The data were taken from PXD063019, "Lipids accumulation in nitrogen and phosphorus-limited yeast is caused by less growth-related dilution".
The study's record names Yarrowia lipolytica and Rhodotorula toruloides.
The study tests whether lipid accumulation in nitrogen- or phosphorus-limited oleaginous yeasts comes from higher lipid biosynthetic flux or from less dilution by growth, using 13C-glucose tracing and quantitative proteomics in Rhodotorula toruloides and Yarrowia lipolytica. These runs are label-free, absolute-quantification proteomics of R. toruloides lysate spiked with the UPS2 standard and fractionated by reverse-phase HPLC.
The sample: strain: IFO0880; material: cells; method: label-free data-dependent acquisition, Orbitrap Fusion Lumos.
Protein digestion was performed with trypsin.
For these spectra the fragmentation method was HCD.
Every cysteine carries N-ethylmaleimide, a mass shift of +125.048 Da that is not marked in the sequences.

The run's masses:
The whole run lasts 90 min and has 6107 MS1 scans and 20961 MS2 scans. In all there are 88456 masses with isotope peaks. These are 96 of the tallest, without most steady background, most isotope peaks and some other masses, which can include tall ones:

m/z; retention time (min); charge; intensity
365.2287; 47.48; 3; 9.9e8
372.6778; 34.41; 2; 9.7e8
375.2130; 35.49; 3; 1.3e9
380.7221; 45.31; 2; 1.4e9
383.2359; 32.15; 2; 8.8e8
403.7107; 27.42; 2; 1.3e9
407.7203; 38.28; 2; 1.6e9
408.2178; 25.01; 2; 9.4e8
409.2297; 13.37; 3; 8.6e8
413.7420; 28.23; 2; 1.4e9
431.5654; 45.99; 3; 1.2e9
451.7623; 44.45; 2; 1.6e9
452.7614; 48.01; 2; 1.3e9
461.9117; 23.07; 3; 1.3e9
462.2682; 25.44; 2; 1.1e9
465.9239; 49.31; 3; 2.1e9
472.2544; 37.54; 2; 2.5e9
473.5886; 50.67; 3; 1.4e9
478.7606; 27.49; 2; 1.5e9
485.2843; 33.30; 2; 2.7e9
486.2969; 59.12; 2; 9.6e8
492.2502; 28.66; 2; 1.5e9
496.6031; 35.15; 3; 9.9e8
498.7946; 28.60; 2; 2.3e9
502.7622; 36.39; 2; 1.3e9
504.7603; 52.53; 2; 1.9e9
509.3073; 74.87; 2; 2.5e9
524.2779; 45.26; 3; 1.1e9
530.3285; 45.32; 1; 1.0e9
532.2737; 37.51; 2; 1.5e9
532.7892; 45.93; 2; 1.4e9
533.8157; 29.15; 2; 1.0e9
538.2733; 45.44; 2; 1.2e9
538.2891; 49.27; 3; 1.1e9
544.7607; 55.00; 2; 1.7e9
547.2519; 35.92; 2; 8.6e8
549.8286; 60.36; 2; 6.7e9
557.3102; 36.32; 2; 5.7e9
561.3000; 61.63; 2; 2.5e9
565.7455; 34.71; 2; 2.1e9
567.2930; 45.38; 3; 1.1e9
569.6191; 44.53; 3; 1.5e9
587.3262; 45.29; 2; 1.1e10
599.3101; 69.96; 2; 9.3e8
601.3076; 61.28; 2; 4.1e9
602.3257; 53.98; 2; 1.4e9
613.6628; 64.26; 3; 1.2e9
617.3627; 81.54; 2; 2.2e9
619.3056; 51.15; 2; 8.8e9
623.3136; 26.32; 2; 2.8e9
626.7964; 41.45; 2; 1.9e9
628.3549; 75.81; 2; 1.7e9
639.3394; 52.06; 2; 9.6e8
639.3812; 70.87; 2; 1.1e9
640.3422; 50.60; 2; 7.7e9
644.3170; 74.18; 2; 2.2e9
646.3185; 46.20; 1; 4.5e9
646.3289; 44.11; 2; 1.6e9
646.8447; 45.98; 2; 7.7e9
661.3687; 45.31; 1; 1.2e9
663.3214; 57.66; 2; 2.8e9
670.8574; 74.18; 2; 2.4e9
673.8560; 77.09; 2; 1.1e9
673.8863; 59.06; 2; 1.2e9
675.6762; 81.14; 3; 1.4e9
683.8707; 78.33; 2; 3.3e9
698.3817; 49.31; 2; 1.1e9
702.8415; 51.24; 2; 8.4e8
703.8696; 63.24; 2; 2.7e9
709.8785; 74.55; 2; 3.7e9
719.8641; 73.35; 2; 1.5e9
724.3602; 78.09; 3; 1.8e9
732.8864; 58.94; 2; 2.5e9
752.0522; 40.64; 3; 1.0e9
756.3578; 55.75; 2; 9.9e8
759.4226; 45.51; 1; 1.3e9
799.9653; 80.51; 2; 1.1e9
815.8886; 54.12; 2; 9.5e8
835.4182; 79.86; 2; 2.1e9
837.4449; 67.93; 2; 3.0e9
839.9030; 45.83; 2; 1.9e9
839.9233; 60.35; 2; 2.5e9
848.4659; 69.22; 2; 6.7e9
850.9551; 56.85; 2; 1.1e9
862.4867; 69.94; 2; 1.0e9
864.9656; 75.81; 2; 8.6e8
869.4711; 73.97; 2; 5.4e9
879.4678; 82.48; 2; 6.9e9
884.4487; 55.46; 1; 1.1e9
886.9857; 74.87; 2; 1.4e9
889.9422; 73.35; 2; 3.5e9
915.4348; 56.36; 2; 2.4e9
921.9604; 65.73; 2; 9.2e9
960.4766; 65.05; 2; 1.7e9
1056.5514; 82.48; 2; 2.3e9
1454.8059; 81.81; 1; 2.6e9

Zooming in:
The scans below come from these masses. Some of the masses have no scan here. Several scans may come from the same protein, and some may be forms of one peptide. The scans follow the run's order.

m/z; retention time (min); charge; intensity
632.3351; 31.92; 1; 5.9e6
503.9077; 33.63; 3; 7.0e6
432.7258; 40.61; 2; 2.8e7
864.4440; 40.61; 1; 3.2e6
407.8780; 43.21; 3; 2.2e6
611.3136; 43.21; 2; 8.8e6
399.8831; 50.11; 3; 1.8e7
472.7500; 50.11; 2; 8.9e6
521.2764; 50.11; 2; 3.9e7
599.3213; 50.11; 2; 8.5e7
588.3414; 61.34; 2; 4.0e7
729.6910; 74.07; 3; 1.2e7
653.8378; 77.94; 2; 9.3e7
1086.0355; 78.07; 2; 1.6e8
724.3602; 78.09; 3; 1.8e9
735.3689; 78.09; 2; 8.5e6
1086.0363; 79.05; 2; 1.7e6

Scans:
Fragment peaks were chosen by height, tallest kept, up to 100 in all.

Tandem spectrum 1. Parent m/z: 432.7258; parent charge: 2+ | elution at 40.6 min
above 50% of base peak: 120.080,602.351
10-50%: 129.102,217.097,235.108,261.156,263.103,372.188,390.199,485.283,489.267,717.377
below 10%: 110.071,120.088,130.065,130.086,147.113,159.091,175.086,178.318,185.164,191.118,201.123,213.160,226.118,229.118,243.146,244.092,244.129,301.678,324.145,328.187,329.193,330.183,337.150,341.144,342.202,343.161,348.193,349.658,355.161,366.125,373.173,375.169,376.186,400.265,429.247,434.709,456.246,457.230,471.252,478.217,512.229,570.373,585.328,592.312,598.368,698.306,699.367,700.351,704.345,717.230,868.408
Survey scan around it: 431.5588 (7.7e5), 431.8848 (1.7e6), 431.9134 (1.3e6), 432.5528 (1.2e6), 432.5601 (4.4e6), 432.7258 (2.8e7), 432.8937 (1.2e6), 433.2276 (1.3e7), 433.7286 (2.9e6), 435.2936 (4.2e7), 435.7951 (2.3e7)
Matched peaks: 147.113 y(1) | 261.156 y(2) | 390.199 y(3) | 489.267 y(4) | 602.351 y(5) | 301.678 y(5)^2 | 717.377 y(6) | 263.103 b(2) | 376.186 b(3) | 129.102 y(1)-18 | 130.086 y(1)-17 | 243.146 y(2)-18 | 244.129 y(2)-17 | 372.188 y(3)-18 | 373.173 y(3)-17 | 471.252 y(4)-18 | 585.328 y(5)-17 | 699.367 y(6)-18 | 700.351 y(6)-17 | 235.108 a(2) | 348.193 a(3) | 185.164 LV-28 internal | 201.123 DL-28 internal | 213.160 LV internal | 229.118 DL internal | 244.092 EN internal | 328.187 DLV internal | 342.202 LVE internal | 343.161 VEN internal | 456.246 LVEN internal | 457.230 DLVE internal | 120.080 imm(F)
Possible sequences:
* FDLVENK (secure, 99%)

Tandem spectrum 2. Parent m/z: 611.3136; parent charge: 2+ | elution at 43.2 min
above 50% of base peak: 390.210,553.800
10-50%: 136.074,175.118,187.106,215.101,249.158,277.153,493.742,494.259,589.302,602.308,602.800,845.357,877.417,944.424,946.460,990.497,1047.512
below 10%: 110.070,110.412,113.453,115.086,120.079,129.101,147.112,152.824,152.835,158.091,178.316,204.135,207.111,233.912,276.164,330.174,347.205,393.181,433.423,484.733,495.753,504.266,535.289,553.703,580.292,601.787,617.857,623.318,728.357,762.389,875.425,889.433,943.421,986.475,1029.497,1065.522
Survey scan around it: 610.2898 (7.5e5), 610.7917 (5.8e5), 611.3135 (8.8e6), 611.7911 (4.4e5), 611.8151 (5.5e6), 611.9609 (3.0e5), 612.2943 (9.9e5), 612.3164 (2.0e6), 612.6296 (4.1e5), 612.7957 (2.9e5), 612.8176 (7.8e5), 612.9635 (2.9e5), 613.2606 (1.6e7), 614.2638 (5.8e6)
Matched peaks: 175.118 y(1) | 276.164 y(2) | 347.205 y(3) | 623.318 y(5) | 390.210 y(6)^2 | 504.266 y(8)^2 | 553.800 y(9)^2 | 215.101 b(2) | 728.357 b(6) | 875.425 b(7) | 946.460 b(8) | 1047.512 b(9) | 158.091 y(1)-17 | 330.174 y(3)-17 | 762.389 y(6)-17 | 877.417 y(7)-17 | 990.497 y(8)-17 | 495.753 y(8)-17^2 | 1029.497 b(9)-18 | 187.106 a(2) | 602.308 p-18^2 | 602.800 p-17^2 | 120.079 imm(F)
Possible sequences:
* DVLDREFATR (secure, 99%)

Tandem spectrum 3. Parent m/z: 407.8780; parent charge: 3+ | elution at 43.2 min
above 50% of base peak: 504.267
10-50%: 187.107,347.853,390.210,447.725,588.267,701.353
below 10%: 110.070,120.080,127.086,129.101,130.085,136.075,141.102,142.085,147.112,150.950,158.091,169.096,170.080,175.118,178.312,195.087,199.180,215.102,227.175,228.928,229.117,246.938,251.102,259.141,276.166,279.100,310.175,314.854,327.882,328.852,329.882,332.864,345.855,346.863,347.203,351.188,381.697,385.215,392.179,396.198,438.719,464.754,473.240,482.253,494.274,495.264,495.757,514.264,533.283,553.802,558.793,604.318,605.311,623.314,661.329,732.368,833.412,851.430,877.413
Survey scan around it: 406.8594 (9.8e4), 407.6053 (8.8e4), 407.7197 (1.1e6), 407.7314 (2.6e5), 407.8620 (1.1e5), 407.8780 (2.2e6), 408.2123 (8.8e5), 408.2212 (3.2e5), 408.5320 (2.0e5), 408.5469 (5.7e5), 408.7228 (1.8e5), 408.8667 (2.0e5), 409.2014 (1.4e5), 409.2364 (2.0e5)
The same neutral mass as scan 2, at another charge and at about the same time. The peaks in common include that scan's b(2), y(1), y(2), y(3), y(5), y(6)^2, y(8)^2 and y(9)^2.
Matched peaks: 175.118 y(1) | 276.166 y(2) | 347.203 y(3) | 494.274 y(4) | 623.314 y(5) | 390.210 y(6)^2 | 447.725 y(7)^2 | 504.267 y(8)^2 | 553.802 y(9)^2 | 215.102 b(2) | 158.091 y(1)-17 | 259.141 y(2)-17 | 381.697 y(6)-17^2 | 877.413 y(7)-17 | 438.719 y(7)-18^2 | 495.264 y(8)-18^2 | 495.757 y(8)-17^2 | 310.175 b(3)-18 | 187.107 a(2) | 229.117 LD internal | 514.264 LDRE internal | 120.080 imm(F)
Possible sequences:
* DVLDREFATR (secure, 99%)

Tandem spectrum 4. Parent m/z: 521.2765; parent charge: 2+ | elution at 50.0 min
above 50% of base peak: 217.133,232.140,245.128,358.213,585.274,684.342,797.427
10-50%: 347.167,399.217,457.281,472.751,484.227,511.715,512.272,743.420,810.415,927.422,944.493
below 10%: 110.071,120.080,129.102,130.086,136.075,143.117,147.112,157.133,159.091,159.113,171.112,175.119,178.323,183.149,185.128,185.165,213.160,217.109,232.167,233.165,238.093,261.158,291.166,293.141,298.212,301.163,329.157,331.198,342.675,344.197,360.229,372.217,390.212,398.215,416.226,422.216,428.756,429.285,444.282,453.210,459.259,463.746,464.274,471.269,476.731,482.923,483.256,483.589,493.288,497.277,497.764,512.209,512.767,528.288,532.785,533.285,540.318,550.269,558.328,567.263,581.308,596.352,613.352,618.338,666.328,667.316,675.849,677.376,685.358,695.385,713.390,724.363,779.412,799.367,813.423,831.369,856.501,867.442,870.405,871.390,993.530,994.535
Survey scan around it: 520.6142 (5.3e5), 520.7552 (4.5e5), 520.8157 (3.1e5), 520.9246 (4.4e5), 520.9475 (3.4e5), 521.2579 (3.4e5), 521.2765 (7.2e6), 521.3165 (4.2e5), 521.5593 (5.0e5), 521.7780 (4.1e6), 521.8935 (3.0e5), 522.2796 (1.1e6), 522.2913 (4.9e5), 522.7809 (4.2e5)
Matched peaks: 175.119 y(1) | 232.140 y(2) | 347.167 y(3) | 484.227 y(4) | 585.274 y(5) | 293.141 y(5)^2 | 684.342 y(6) | 342.675 y(6)^2 | 797.427 y(7) | 399.217 y(7)^2 | 944.493 y(8) | 472.751 y(8)^2 | 245.128 b(2) | 358.213 b(3) | 457.281 b(4) | 558.328 b(5) | 695.385 b(6) | 810.415 b(7) | 867.442 b(8) | 329.157 y(3)-18 | 567.263 y(5)-18 | 666.328 y(6)-18 | 667.316 y(6)-17 | 779.412 y(7)-18 | 390.212 y(7)-18^2 | 463.746 y(8)-18^2 | 540.318 b(5)-18 | 677.376 b(6)-18 | 217.133 a(2) | 429.285 a(4) | 512.272 p-18^2 | 512.767 p-17^2 | 185.165 IV-28 internal | 213.160 IV internal | 233.165 FI-28 internal | 261.158 FI internal | 360.229 FIV internal | 453.210 VTHD internal | 110.071 imm(H) | 120.080 imm(F)
Possible sequences:
* PFIVTHDGR (secure, 99%)

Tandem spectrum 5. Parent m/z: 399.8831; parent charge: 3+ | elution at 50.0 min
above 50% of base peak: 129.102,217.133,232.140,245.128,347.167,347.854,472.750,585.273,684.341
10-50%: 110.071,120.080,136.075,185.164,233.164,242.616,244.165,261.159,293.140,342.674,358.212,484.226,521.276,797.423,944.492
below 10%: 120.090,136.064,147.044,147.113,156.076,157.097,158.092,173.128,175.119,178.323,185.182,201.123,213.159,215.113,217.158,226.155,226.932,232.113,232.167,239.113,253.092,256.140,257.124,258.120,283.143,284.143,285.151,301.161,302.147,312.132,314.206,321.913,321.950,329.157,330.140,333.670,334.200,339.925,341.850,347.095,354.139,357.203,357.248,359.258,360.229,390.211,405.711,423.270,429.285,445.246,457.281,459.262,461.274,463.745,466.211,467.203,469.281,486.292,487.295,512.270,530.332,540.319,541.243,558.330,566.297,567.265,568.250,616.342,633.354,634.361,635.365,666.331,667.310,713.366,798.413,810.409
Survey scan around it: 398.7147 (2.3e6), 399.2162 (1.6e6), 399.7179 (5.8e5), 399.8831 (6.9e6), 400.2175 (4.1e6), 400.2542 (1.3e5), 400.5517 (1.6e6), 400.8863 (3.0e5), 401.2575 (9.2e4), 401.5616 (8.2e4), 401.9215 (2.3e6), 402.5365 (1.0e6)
Against scan 4, the neutral mass is about 156.09 Da heavier. The two peak together, so the shorter may have broken off the longer in the ion source. The peaks in common include that scan's y(4), y(5), y(5)^2, y(6), y(6)^2, y(7), y(8) and y(8)^2.
Matched peaks: 175.119 y(1) | 232.140 y(2) | 347.167 y(3) | 484.226 y(4) | 242.616 y(4)^2 | 585.273 y(5) | 293.140 y(5)^2 | 684.341 y(6) | 342.674 y(6)^2 | 797.423 y(7) | 944.492 y(8) | 472.750 y(8)^2 | 521.276 y(9)^2 | 347.854 y(9)^3 | 157.097 b(2) | 512.270 b(10)^2 | 158.092 y(1)-17 | 215.113 y(2)-17 | 329.157 y(3)-18 | 330.140 y(3)-17 | 466.211 y(4)-18 | 467.203 y(4)-17 | 567.265 y(5)-18 | 568.250 y(5)-17 | 666.331 y(6)-18 | 667.310 y(6)-17 | 333.670 y(6)-18^2 | 390.211 y(7)-18^2 | 463.745 y(8)-18^2 | 129.102 a(2) | 226.155 a(3) | 173.128 VT-28 internal | 185.164 IV-28 internal | 201.123 VT internal | 213.159 IV internal | 217.133 PF-28 internal | 233.164 FI-28 internal | 239.113 TH internal | 245.128 PF internal | 253.092 HD internal | 261.159 FI internal | 314.206 IVT internal | 354.139 THD internal | 358.212 PFI internal | 360.229 FIV internal | 457.281 VPFI internal | 461.274 FIVT internal | 558.330 PFIVT internal | 110.071 imm(H) | 120.080 imm(F)
Possible sequences:
* GVPFIVTHDGR (secure, 99%)

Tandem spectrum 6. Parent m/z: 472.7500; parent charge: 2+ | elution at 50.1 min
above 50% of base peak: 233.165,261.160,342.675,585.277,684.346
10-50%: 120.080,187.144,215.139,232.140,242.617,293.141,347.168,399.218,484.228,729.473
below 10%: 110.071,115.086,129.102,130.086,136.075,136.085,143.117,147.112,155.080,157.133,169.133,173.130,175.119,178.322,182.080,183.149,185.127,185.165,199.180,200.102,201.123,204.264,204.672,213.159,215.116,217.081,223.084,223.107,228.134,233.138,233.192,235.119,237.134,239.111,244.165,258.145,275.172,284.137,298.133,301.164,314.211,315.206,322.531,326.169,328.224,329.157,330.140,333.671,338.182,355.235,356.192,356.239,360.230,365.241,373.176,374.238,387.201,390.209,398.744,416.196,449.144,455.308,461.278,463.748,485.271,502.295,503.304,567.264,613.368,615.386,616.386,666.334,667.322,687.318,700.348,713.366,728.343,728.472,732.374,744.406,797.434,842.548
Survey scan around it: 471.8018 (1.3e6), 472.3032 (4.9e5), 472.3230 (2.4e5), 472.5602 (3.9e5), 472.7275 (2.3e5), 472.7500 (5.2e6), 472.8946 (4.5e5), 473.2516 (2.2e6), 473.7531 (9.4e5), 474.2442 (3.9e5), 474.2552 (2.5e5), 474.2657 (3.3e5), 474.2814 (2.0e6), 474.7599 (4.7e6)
Relative to scan 4, the neutral mass is about 97.05 Da lighter. The two peak together, so the shorter may have broken off the longer in the ion source. Shared peaks include that scan's y(3), y(4), y(5), y(5)^2, y(6), y(6)^2, y(7) and y(7)^2. Moved by the same mass: scan 4's b(3) to 261.160 (b(2) here), b(4) to 360.230 (b(3) here), b(5) to 461.278 (b(4) here), b(7) to 713.366 (b(6) here).
Matched peaks: 175.119 y(1) | 232.140 y(2) | 347.168 y(3) | 484.228 y(4) | 242.617 y(4)^2 | 585.277 y(5) | 293.141 y(5)^2 | 684.346 y(6) | 342.675 y(6)^2 | 797.434 y(7) | 399.218 y(7)^2 | 261.160 b(2) | 360.230 b(3) | 461.278 b(4) | 713.366 b(6) | 215.116 y(2)-17 | 329.157 y(3)-18 | 330.140 y(3)-17 | 567.264 y(5)-18 | 284.137 y(5)-18^2 | 666.334 y(6)-18 | 667.322 y(6)-17 | 333.671 y(6)-18^2 | 390.209 y(7)-18^2 | 233.165 a(2) | 463.748 p-18^2 | 173.130 VT-28 internal | 185.165 IV-28 internal | 201.123 VT internal | 213.159 IV internal | 314.211 IVT internal | 338.182 VTH internal | 110.071 imm(H) | 120.080 imm(F)
Possible sequences:
* FIVTHDGR (secure, 99%)

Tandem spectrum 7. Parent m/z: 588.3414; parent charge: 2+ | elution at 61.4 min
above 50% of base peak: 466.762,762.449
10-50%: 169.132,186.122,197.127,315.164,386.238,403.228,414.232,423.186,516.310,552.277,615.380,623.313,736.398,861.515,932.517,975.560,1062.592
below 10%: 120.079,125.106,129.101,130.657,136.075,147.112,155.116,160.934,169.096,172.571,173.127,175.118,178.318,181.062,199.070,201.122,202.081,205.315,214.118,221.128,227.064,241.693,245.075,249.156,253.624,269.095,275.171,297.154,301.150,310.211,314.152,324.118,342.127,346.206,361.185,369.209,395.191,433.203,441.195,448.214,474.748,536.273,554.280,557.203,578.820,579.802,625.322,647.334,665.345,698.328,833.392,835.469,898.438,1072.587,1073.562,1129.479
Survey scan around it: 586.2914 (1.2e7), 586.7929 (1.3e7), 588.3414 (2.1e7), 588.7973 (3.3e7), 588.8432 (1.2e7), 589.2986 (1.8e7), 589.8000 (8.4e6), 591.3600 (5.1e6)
Matched peaks: 147.112 y(1) | 275.171 y(3) | 346.206 y(4) | 403.228 y(5) | 516.310 y(6) | 615.380 y(7) | 762.449 y(8) | 861.515 y(9) | 975.560 y(10) | 1062.592 y(11) | 201.122 b(2) | 315.164 b(3) | 414.232 b(4) | 129.101 y(1)-18 | 297.154 b(3)-18 | 173.127 a(2) | 386.238 a(4) | 186.122 NV-28 internal | 202.081 SN internal | 214.118 NV internal | 301.150 SNV internal | 361.185 NVF internal | 448.214 SNVF internal | 120.079 imm(F)
Possible sequences:
* LSNVFVIGAGAK (secure, 99%)
Probably co-isolated: EDPVLAFTER (2+), giving 175.118 y(1) | 245.075 b(2) | 342.127 b(3) | 441.195 b(4) | 552.277 y(4) | 554.280 b(5) | 623.313 y(5) | 736.398 y(6) | 835.469 y(7) | 932.517 y(8)

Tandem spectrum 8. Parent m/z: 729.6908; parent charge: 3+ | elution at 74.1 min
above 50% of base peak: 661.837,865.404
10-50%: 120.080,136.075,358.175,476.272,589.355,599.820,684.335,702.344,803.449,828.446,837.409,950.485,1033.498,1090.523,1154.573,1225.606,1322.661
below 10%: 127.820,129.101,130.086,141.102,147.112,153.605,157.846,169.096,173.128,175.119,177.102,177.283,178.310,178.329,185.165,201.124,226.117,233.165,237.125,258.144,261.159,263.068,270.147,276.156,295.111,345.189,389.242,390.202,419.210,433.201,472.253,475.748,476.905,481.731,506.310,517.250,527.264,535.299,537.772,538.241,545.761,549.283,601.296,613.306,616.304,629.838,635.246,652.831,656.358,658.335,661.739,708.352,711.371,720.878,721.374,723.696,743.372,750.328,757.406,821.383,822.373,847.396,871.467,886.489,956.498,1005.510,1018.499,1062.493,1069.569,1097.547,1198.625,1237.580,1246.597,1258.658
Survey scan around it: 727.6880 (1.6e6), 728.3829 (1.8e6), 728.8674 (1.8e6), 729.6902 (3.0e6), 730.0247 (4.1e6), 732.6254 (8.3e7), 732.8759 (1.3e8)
Matched peaks: 147.112 y(1) | 276.156 y(2) | 389.242 y(3) | 476.272 y(4) | 589.355 y(5) | 803.449 y(7) | 950.485 y(8) | 475.748 y(8)^2 | 1097.547 y(9) | 549.283 y(9)^2 | 1154.573 y(10) | 1225.606 y(11) | 613.306 y(11)^2 | 1322.661 y(12) | 661.837 y(12)^2 | 743.372 y(13)^2 | 472.253 b(4) | 601.296 b(5) | 702.344 b(6) | 865.404 b(7) | 433.201 b(7)^2 | 481.731 b(8)^2 | 1033.498 b(9) | 517.250 b(9)^2 | 1090.523 b(10) | 545.761 b(10)^2 | 1237.580 b(11) | 750.328 b(13)^2 | 129.101 y(1)-18 | 130.086 y(1)-17 | 258.144 y(2)-18 | 886.489 y(8)-64 | 629.838 y(12)-64^2 | 652.831 y(12)-18^2 | 711.371 y(13)-64^2 | 120.080 b(2)-17^2 | 684.335 b(6)-18 | 847.396 b(7)-18 | 837.409 a(7) | 723.696 p-18^3 | 141.102 PA-28 internal | 169.096 PA internal | 173.128 IS-28 internal | 201.124 IS internal | 226.117 PAG internal | 263.068 M(+15.99)D internal | 295.111 FM(+15.99) internal | 635.246 PAGFM(+15.99)D internal | 136.075 imm(Y)
Possible sequences:
* VRTDETYPAGFM(+15.99)DVISIEK (secure, 99%)

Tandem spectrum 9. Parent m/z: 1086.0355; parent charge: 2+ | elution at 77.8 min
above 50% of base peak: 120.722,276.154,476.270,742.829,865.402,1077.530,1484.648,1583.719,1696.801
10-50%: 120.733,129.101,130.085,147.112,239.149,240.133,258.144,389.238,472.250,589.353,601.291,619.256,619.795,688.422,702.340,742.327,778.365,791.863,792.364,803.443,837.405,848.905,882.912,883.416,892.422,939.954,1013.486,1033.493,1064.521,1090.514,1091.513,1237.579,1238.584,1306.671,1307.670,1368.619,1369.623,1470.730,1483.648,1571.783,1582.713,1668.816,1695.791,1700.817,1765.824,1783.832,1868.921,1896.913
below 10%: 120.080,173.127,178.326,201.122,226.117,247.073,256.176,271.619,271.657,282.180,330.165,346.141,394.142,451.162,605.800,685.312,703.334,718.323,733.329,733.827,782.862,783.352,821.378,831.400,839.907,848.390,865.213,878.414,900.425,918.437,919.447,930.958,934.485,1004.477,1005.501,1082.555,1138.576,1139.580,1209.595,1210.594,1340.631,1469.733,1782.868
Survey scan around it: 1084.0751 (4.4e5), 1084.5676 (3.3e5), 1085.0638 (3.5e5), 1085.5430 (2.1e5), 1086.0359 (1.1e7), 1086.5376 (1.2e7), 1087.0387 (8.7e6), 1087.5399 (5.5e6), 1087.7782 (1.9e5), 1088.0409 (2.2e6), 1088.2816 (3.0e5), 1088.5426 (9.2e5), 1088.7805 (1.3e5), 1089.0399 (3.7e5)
Compared with scan 8, the neutral mass is about 15.99 Da lighter. Shared peaks include that scan's b(10), b(11), y(1), y(2), y(3), y(4), y(5) and y(7). Moved by the same mass, divided by the ion's charge: scan 8's b(13)^2 to 742.327, y(8) to 934.485, y(10) to 1138.576, y(12) to 1306.671.
Matched peaks: 147.112 y(1) | 276.154 y(2) | 389.238 y(3) | 476.270 y(4) | 589.353 y(5) | 688.422 y(6) | 803.443 y(7) | 934.485 y(8) | 1138.576 y(10) | 1306.671 y(12) | 1469.733 y(13) | 256.176 b(2) | 472.250 b(4) | 601.291 b(5) | 702.340 b(6) | 865.402 b(7) | 1033.493 b(9) | 1090.514 b(10) | 1237.579 b(11) | 1368.619 b(12) | 1483.648 b(13) | 742.327 b(13)^2 | 1582.713 b(14) | 791.863 b(14)^2 | 1695.791 b(15) | 129.101 y(1)-18 | 130.085 y(1)-17 | 258.144 y(2)-18 | 1064.521 y(9)-17 | 239.149 b(2)-17 | 685.312 b(6)-17 | 733.329 b(13)-18^2 | 782.862 b(14)-18^2 | 783.352 b(14)-17^2 | 882.912 b(16)-18^2 | 939.954 b(17)-17^2 | 1004.477 b(18)-17^2 | 837.405 a(7) | 1005.501 a(9) | 1340.631 a(12) | 1077.530 p-17^2 | 173.127 IS-28 internal | 201.122 IS internal | 226.117 PAG internal | 247.073 MD internal | 330.165 SIE internal | 346.141 MDV internal | 394.142 FMD internal | 451.162 GFMD internal | 619.256 PAGFMD internal | 120.080 imm(F) | 733.827 b(13)-18^2 13C | 1091.513 b(10) 13C | 1139.580 y(10) 13C | 1238.584 b(11) 13C | 1307.670 y(12) 13C | 1369.623 b(12) 13C
Possible sequences:
* VRTDETYPAGFMDVISIEK (secure, 99%)

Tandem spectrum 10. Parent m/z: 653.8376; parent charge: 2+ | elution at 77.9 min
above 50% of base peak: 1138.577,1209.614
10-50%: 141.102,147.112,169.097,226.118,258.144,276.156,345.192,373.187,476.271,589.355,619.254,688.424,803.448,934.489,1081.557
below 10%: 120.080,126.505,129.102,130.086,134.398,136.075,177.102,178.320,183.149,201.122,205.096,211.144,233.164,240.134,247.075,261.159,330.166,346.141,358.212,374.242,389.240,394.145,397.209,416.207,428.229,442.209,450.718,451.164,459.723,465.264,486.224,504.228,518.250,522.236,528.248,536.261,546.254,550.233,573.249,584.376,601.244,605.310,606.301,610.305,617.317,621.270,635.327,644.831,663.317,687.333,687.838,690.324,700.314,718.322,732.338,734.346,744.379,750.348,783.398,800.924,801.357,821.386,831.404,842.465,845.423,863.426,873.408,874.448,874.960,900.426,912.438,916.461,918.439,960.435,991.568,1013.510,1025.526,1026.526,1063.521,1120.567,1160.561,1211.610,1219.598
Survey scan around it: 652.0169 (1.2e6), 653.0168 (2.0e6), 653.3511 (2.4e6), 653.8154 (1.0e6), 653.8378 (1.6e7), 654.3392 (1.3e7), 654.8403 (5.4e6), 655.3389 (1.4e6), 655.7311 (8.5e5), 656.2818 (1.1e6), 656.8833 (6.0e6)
Compared with scan 9, this peptide measures about 864.40 Da lighter. The peaks in common include that scan's y(2), y(3), y(4), y(5), y(6), y(7), y(8) and y(10). Shifted by that mass: scan 9's b(9) to 169.097 (b(2) here), b(10) to 226.118 (b(3) here), b(11) to 373.187 (b(4) here), b(12) to 504.228 (b(5) here), b(13) to 619.254 (b(6) here).
Matched peaks: 147.112 y(1) | 276.156 y(2) | 389.240 y(3) | 476.271 y(4) | 589.355 y(5) | 688.424 y(6) | 803.448 y(7) | 934.489 y(8) | 1081.557 y(9) | 1138.577 y(10) | 1209.614 y(11) | 605.310 y(11)^2 | 169.097 b(2) | 226.118 b(3) | 373.187 b(4) | 504.228 b(5) | 619.254 b(6) | 718.322 b(7) | 831.404 b(8) | 918.439 b(9) | 1160.561 b(11) | 129.102 y(1)-18 | 130.086 y(1)-17 | 258.144 y(2)-18 | 1120.567 y(10)-18 | 601.244 b(6)-18 | 700.314 b(7)-18 | 900.426 b(9)-18 | 1013.510 b(10)-18 | 141.102 a(2) | 345.192 a(4) | 690.324 a(7) | 644.831 p-18^2 | 177.102 GF-28 internal | 201.122 IS internal | 205.096 GF internal | 247.075 MD internal | 330.166 SIE internal | 346.141 MDV internal | 394.145 FMD internal | 451.164 GFMD internal | 120.080 imm(F)
Possible sequences:
* PAGFMDVISIEK (secure, 99%)

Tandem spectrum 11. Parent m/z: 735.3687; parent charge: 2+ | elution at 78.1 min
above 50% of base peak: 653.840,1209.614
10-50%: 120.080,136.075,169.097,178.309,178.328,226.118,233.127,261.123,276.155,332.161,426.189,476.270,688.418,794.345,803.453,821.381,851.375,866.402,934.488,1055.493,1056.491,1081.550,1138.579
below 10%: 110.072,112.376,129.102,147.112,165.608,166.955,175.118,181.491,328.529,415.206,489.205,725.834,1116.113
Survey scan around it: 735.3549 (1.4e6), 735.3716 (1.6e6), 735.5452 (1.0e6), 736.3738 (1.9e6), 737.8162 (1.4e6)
Relative to scan 10, this peptide measures about 163.06 Da heavier. Recurring here: that scan's y(2), y(4), y(6), y(7), y(8), y(9), y(10) and y(11). Moved by the same mass: that scan's b(2) to 332.161 (b(3) here).
Matched peaks: 147.112 y(1) | 276.155 y(2) | 476.270 y(4) | 688.418 y(6) | 803.453 y(7) | 934.488 y(8) | 1081.550 y(9) | 1138.579 y(10) | 1209.614 y(11) | 653.840 y(12)^2 | 261.123 b(2) | 332.161 b(3) | 129.102 y(1)-18 | 233.127 a(2) | 169.097 PA internal | 226.118 PAG internal | 120.080 imm(F) | 136.075 imm(Y)
Possible sequences:
* YPAGFMDVISIEK (secure, 99%)

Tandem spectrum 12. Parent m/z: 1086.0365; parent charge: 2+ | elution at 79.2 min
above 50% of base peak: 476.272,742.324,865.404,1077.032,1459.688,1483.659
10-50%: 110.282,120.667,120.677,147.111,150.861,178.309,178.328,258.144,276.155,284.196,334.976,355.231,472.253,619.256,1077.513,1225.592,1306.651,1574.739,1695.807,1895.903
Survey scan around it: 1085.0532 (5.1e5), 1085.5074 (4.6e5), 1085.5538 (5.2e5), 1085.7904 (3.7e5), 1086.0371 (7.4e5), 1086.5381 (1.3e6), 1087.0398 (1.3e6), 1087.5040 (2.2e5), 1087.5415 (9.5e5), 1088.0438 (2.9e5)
Same precursor as scan 9. Shared peaks include that scan's b(7), b(13), b(13)^2, b(15), y(1), y(2), y(4) and y(12).
Matched peaks: 147.111 y(1) | 276.155 y(2) | 476.272 y(4) | 1306.651 y(12) | 472.253 b(4) | 865.404 b(7) | 1483.659 b(13) | 742.324 b(13)^2 | 1695.807 b(15) | 1895.903 b(17) | 258.144 y(2)-18 | 1077.032 p-18^2 | 1077.513 p-17^2 | 619.256 PAGFMD internal
Possible sequences:
* VRTDETYPAGFMDVISIEK (probable, 90%)

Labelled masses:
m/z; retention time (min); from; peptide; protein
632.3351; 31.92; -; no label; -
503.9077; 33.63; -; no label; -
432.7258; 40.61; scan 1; FDLVENK; 40S ribosomal protein S4 (A0A2T0AHZ5)
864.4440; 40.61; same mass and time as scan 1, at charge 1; FDLVENK; 40S ribosomal protein S4 (A0A2T0AHZ5)
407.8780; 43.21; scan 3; DVLDREFATR; 40S ribosomal protein S4 (A0A2T0AHZ5)
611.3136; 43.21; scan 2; DVLDREFATR; 40S ribosomal protein S4 (A0A2T0AHZ5)
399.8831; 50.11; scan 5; GVPFIVTHDGR; 40S ribosomal protein S4 (A0A2T0AHZ5)
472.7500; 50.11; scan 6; FIVTHDGR; 40S ribosomal protein S4 (A0A2T0AHZ5)
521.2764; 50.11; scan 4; PFIVTHDGR; 40S ribosomal protein S4 (A0A2T0AHZ5)
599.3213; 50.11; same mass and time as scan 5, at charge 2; GVPFIVTHDGR; 40S ribosomal protein S4 (A0A2T0AHZ5)
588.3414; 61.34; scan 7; LSNVFVIGAGAK; 40S ribosomal protein S4 (A0A2T0AHZ5)
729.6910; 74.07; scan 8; VRTDETYPAGFM(+15.99)DVISIEK; 40S ribosomal protein S4 (A0A2T0AHZ5)
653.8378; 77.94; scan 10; PAGFMDVISIEK; 40S ribosomal protein S4 (A0A2T0AHZ5)
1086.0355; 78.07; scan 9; VRTDETYPAGFMDVISIEK; 40S ribosomal protein S4 (A0A2T0AHZ5)
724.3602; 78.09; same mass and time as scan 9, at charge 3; VRTDETYPAGFMDVISIEK; 40S ribosomal protein S4 (A0A2T0AHZ5)
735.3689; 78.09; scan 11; YPAGFMDVISIEK; 40S ribosomal protein S4 (A0A2T0AHZ5)
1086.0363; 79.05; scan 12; VRTDETYPAGFMDVISIEK; 40S ribosomal protein S4 (A0A2T0AHZ5)

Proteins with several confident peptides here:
- Scans 1, 2, 3, 4, 5, 6, 7, 8, 9, 10, 11 and 12: 9 peptides of 40S ribosomal protein S4 (AAT19DRAFT_8696, A0A2T0AHZ5). These scans cover residues 76-94, 135-145, 162-168 and 212-233 of its 264 residues.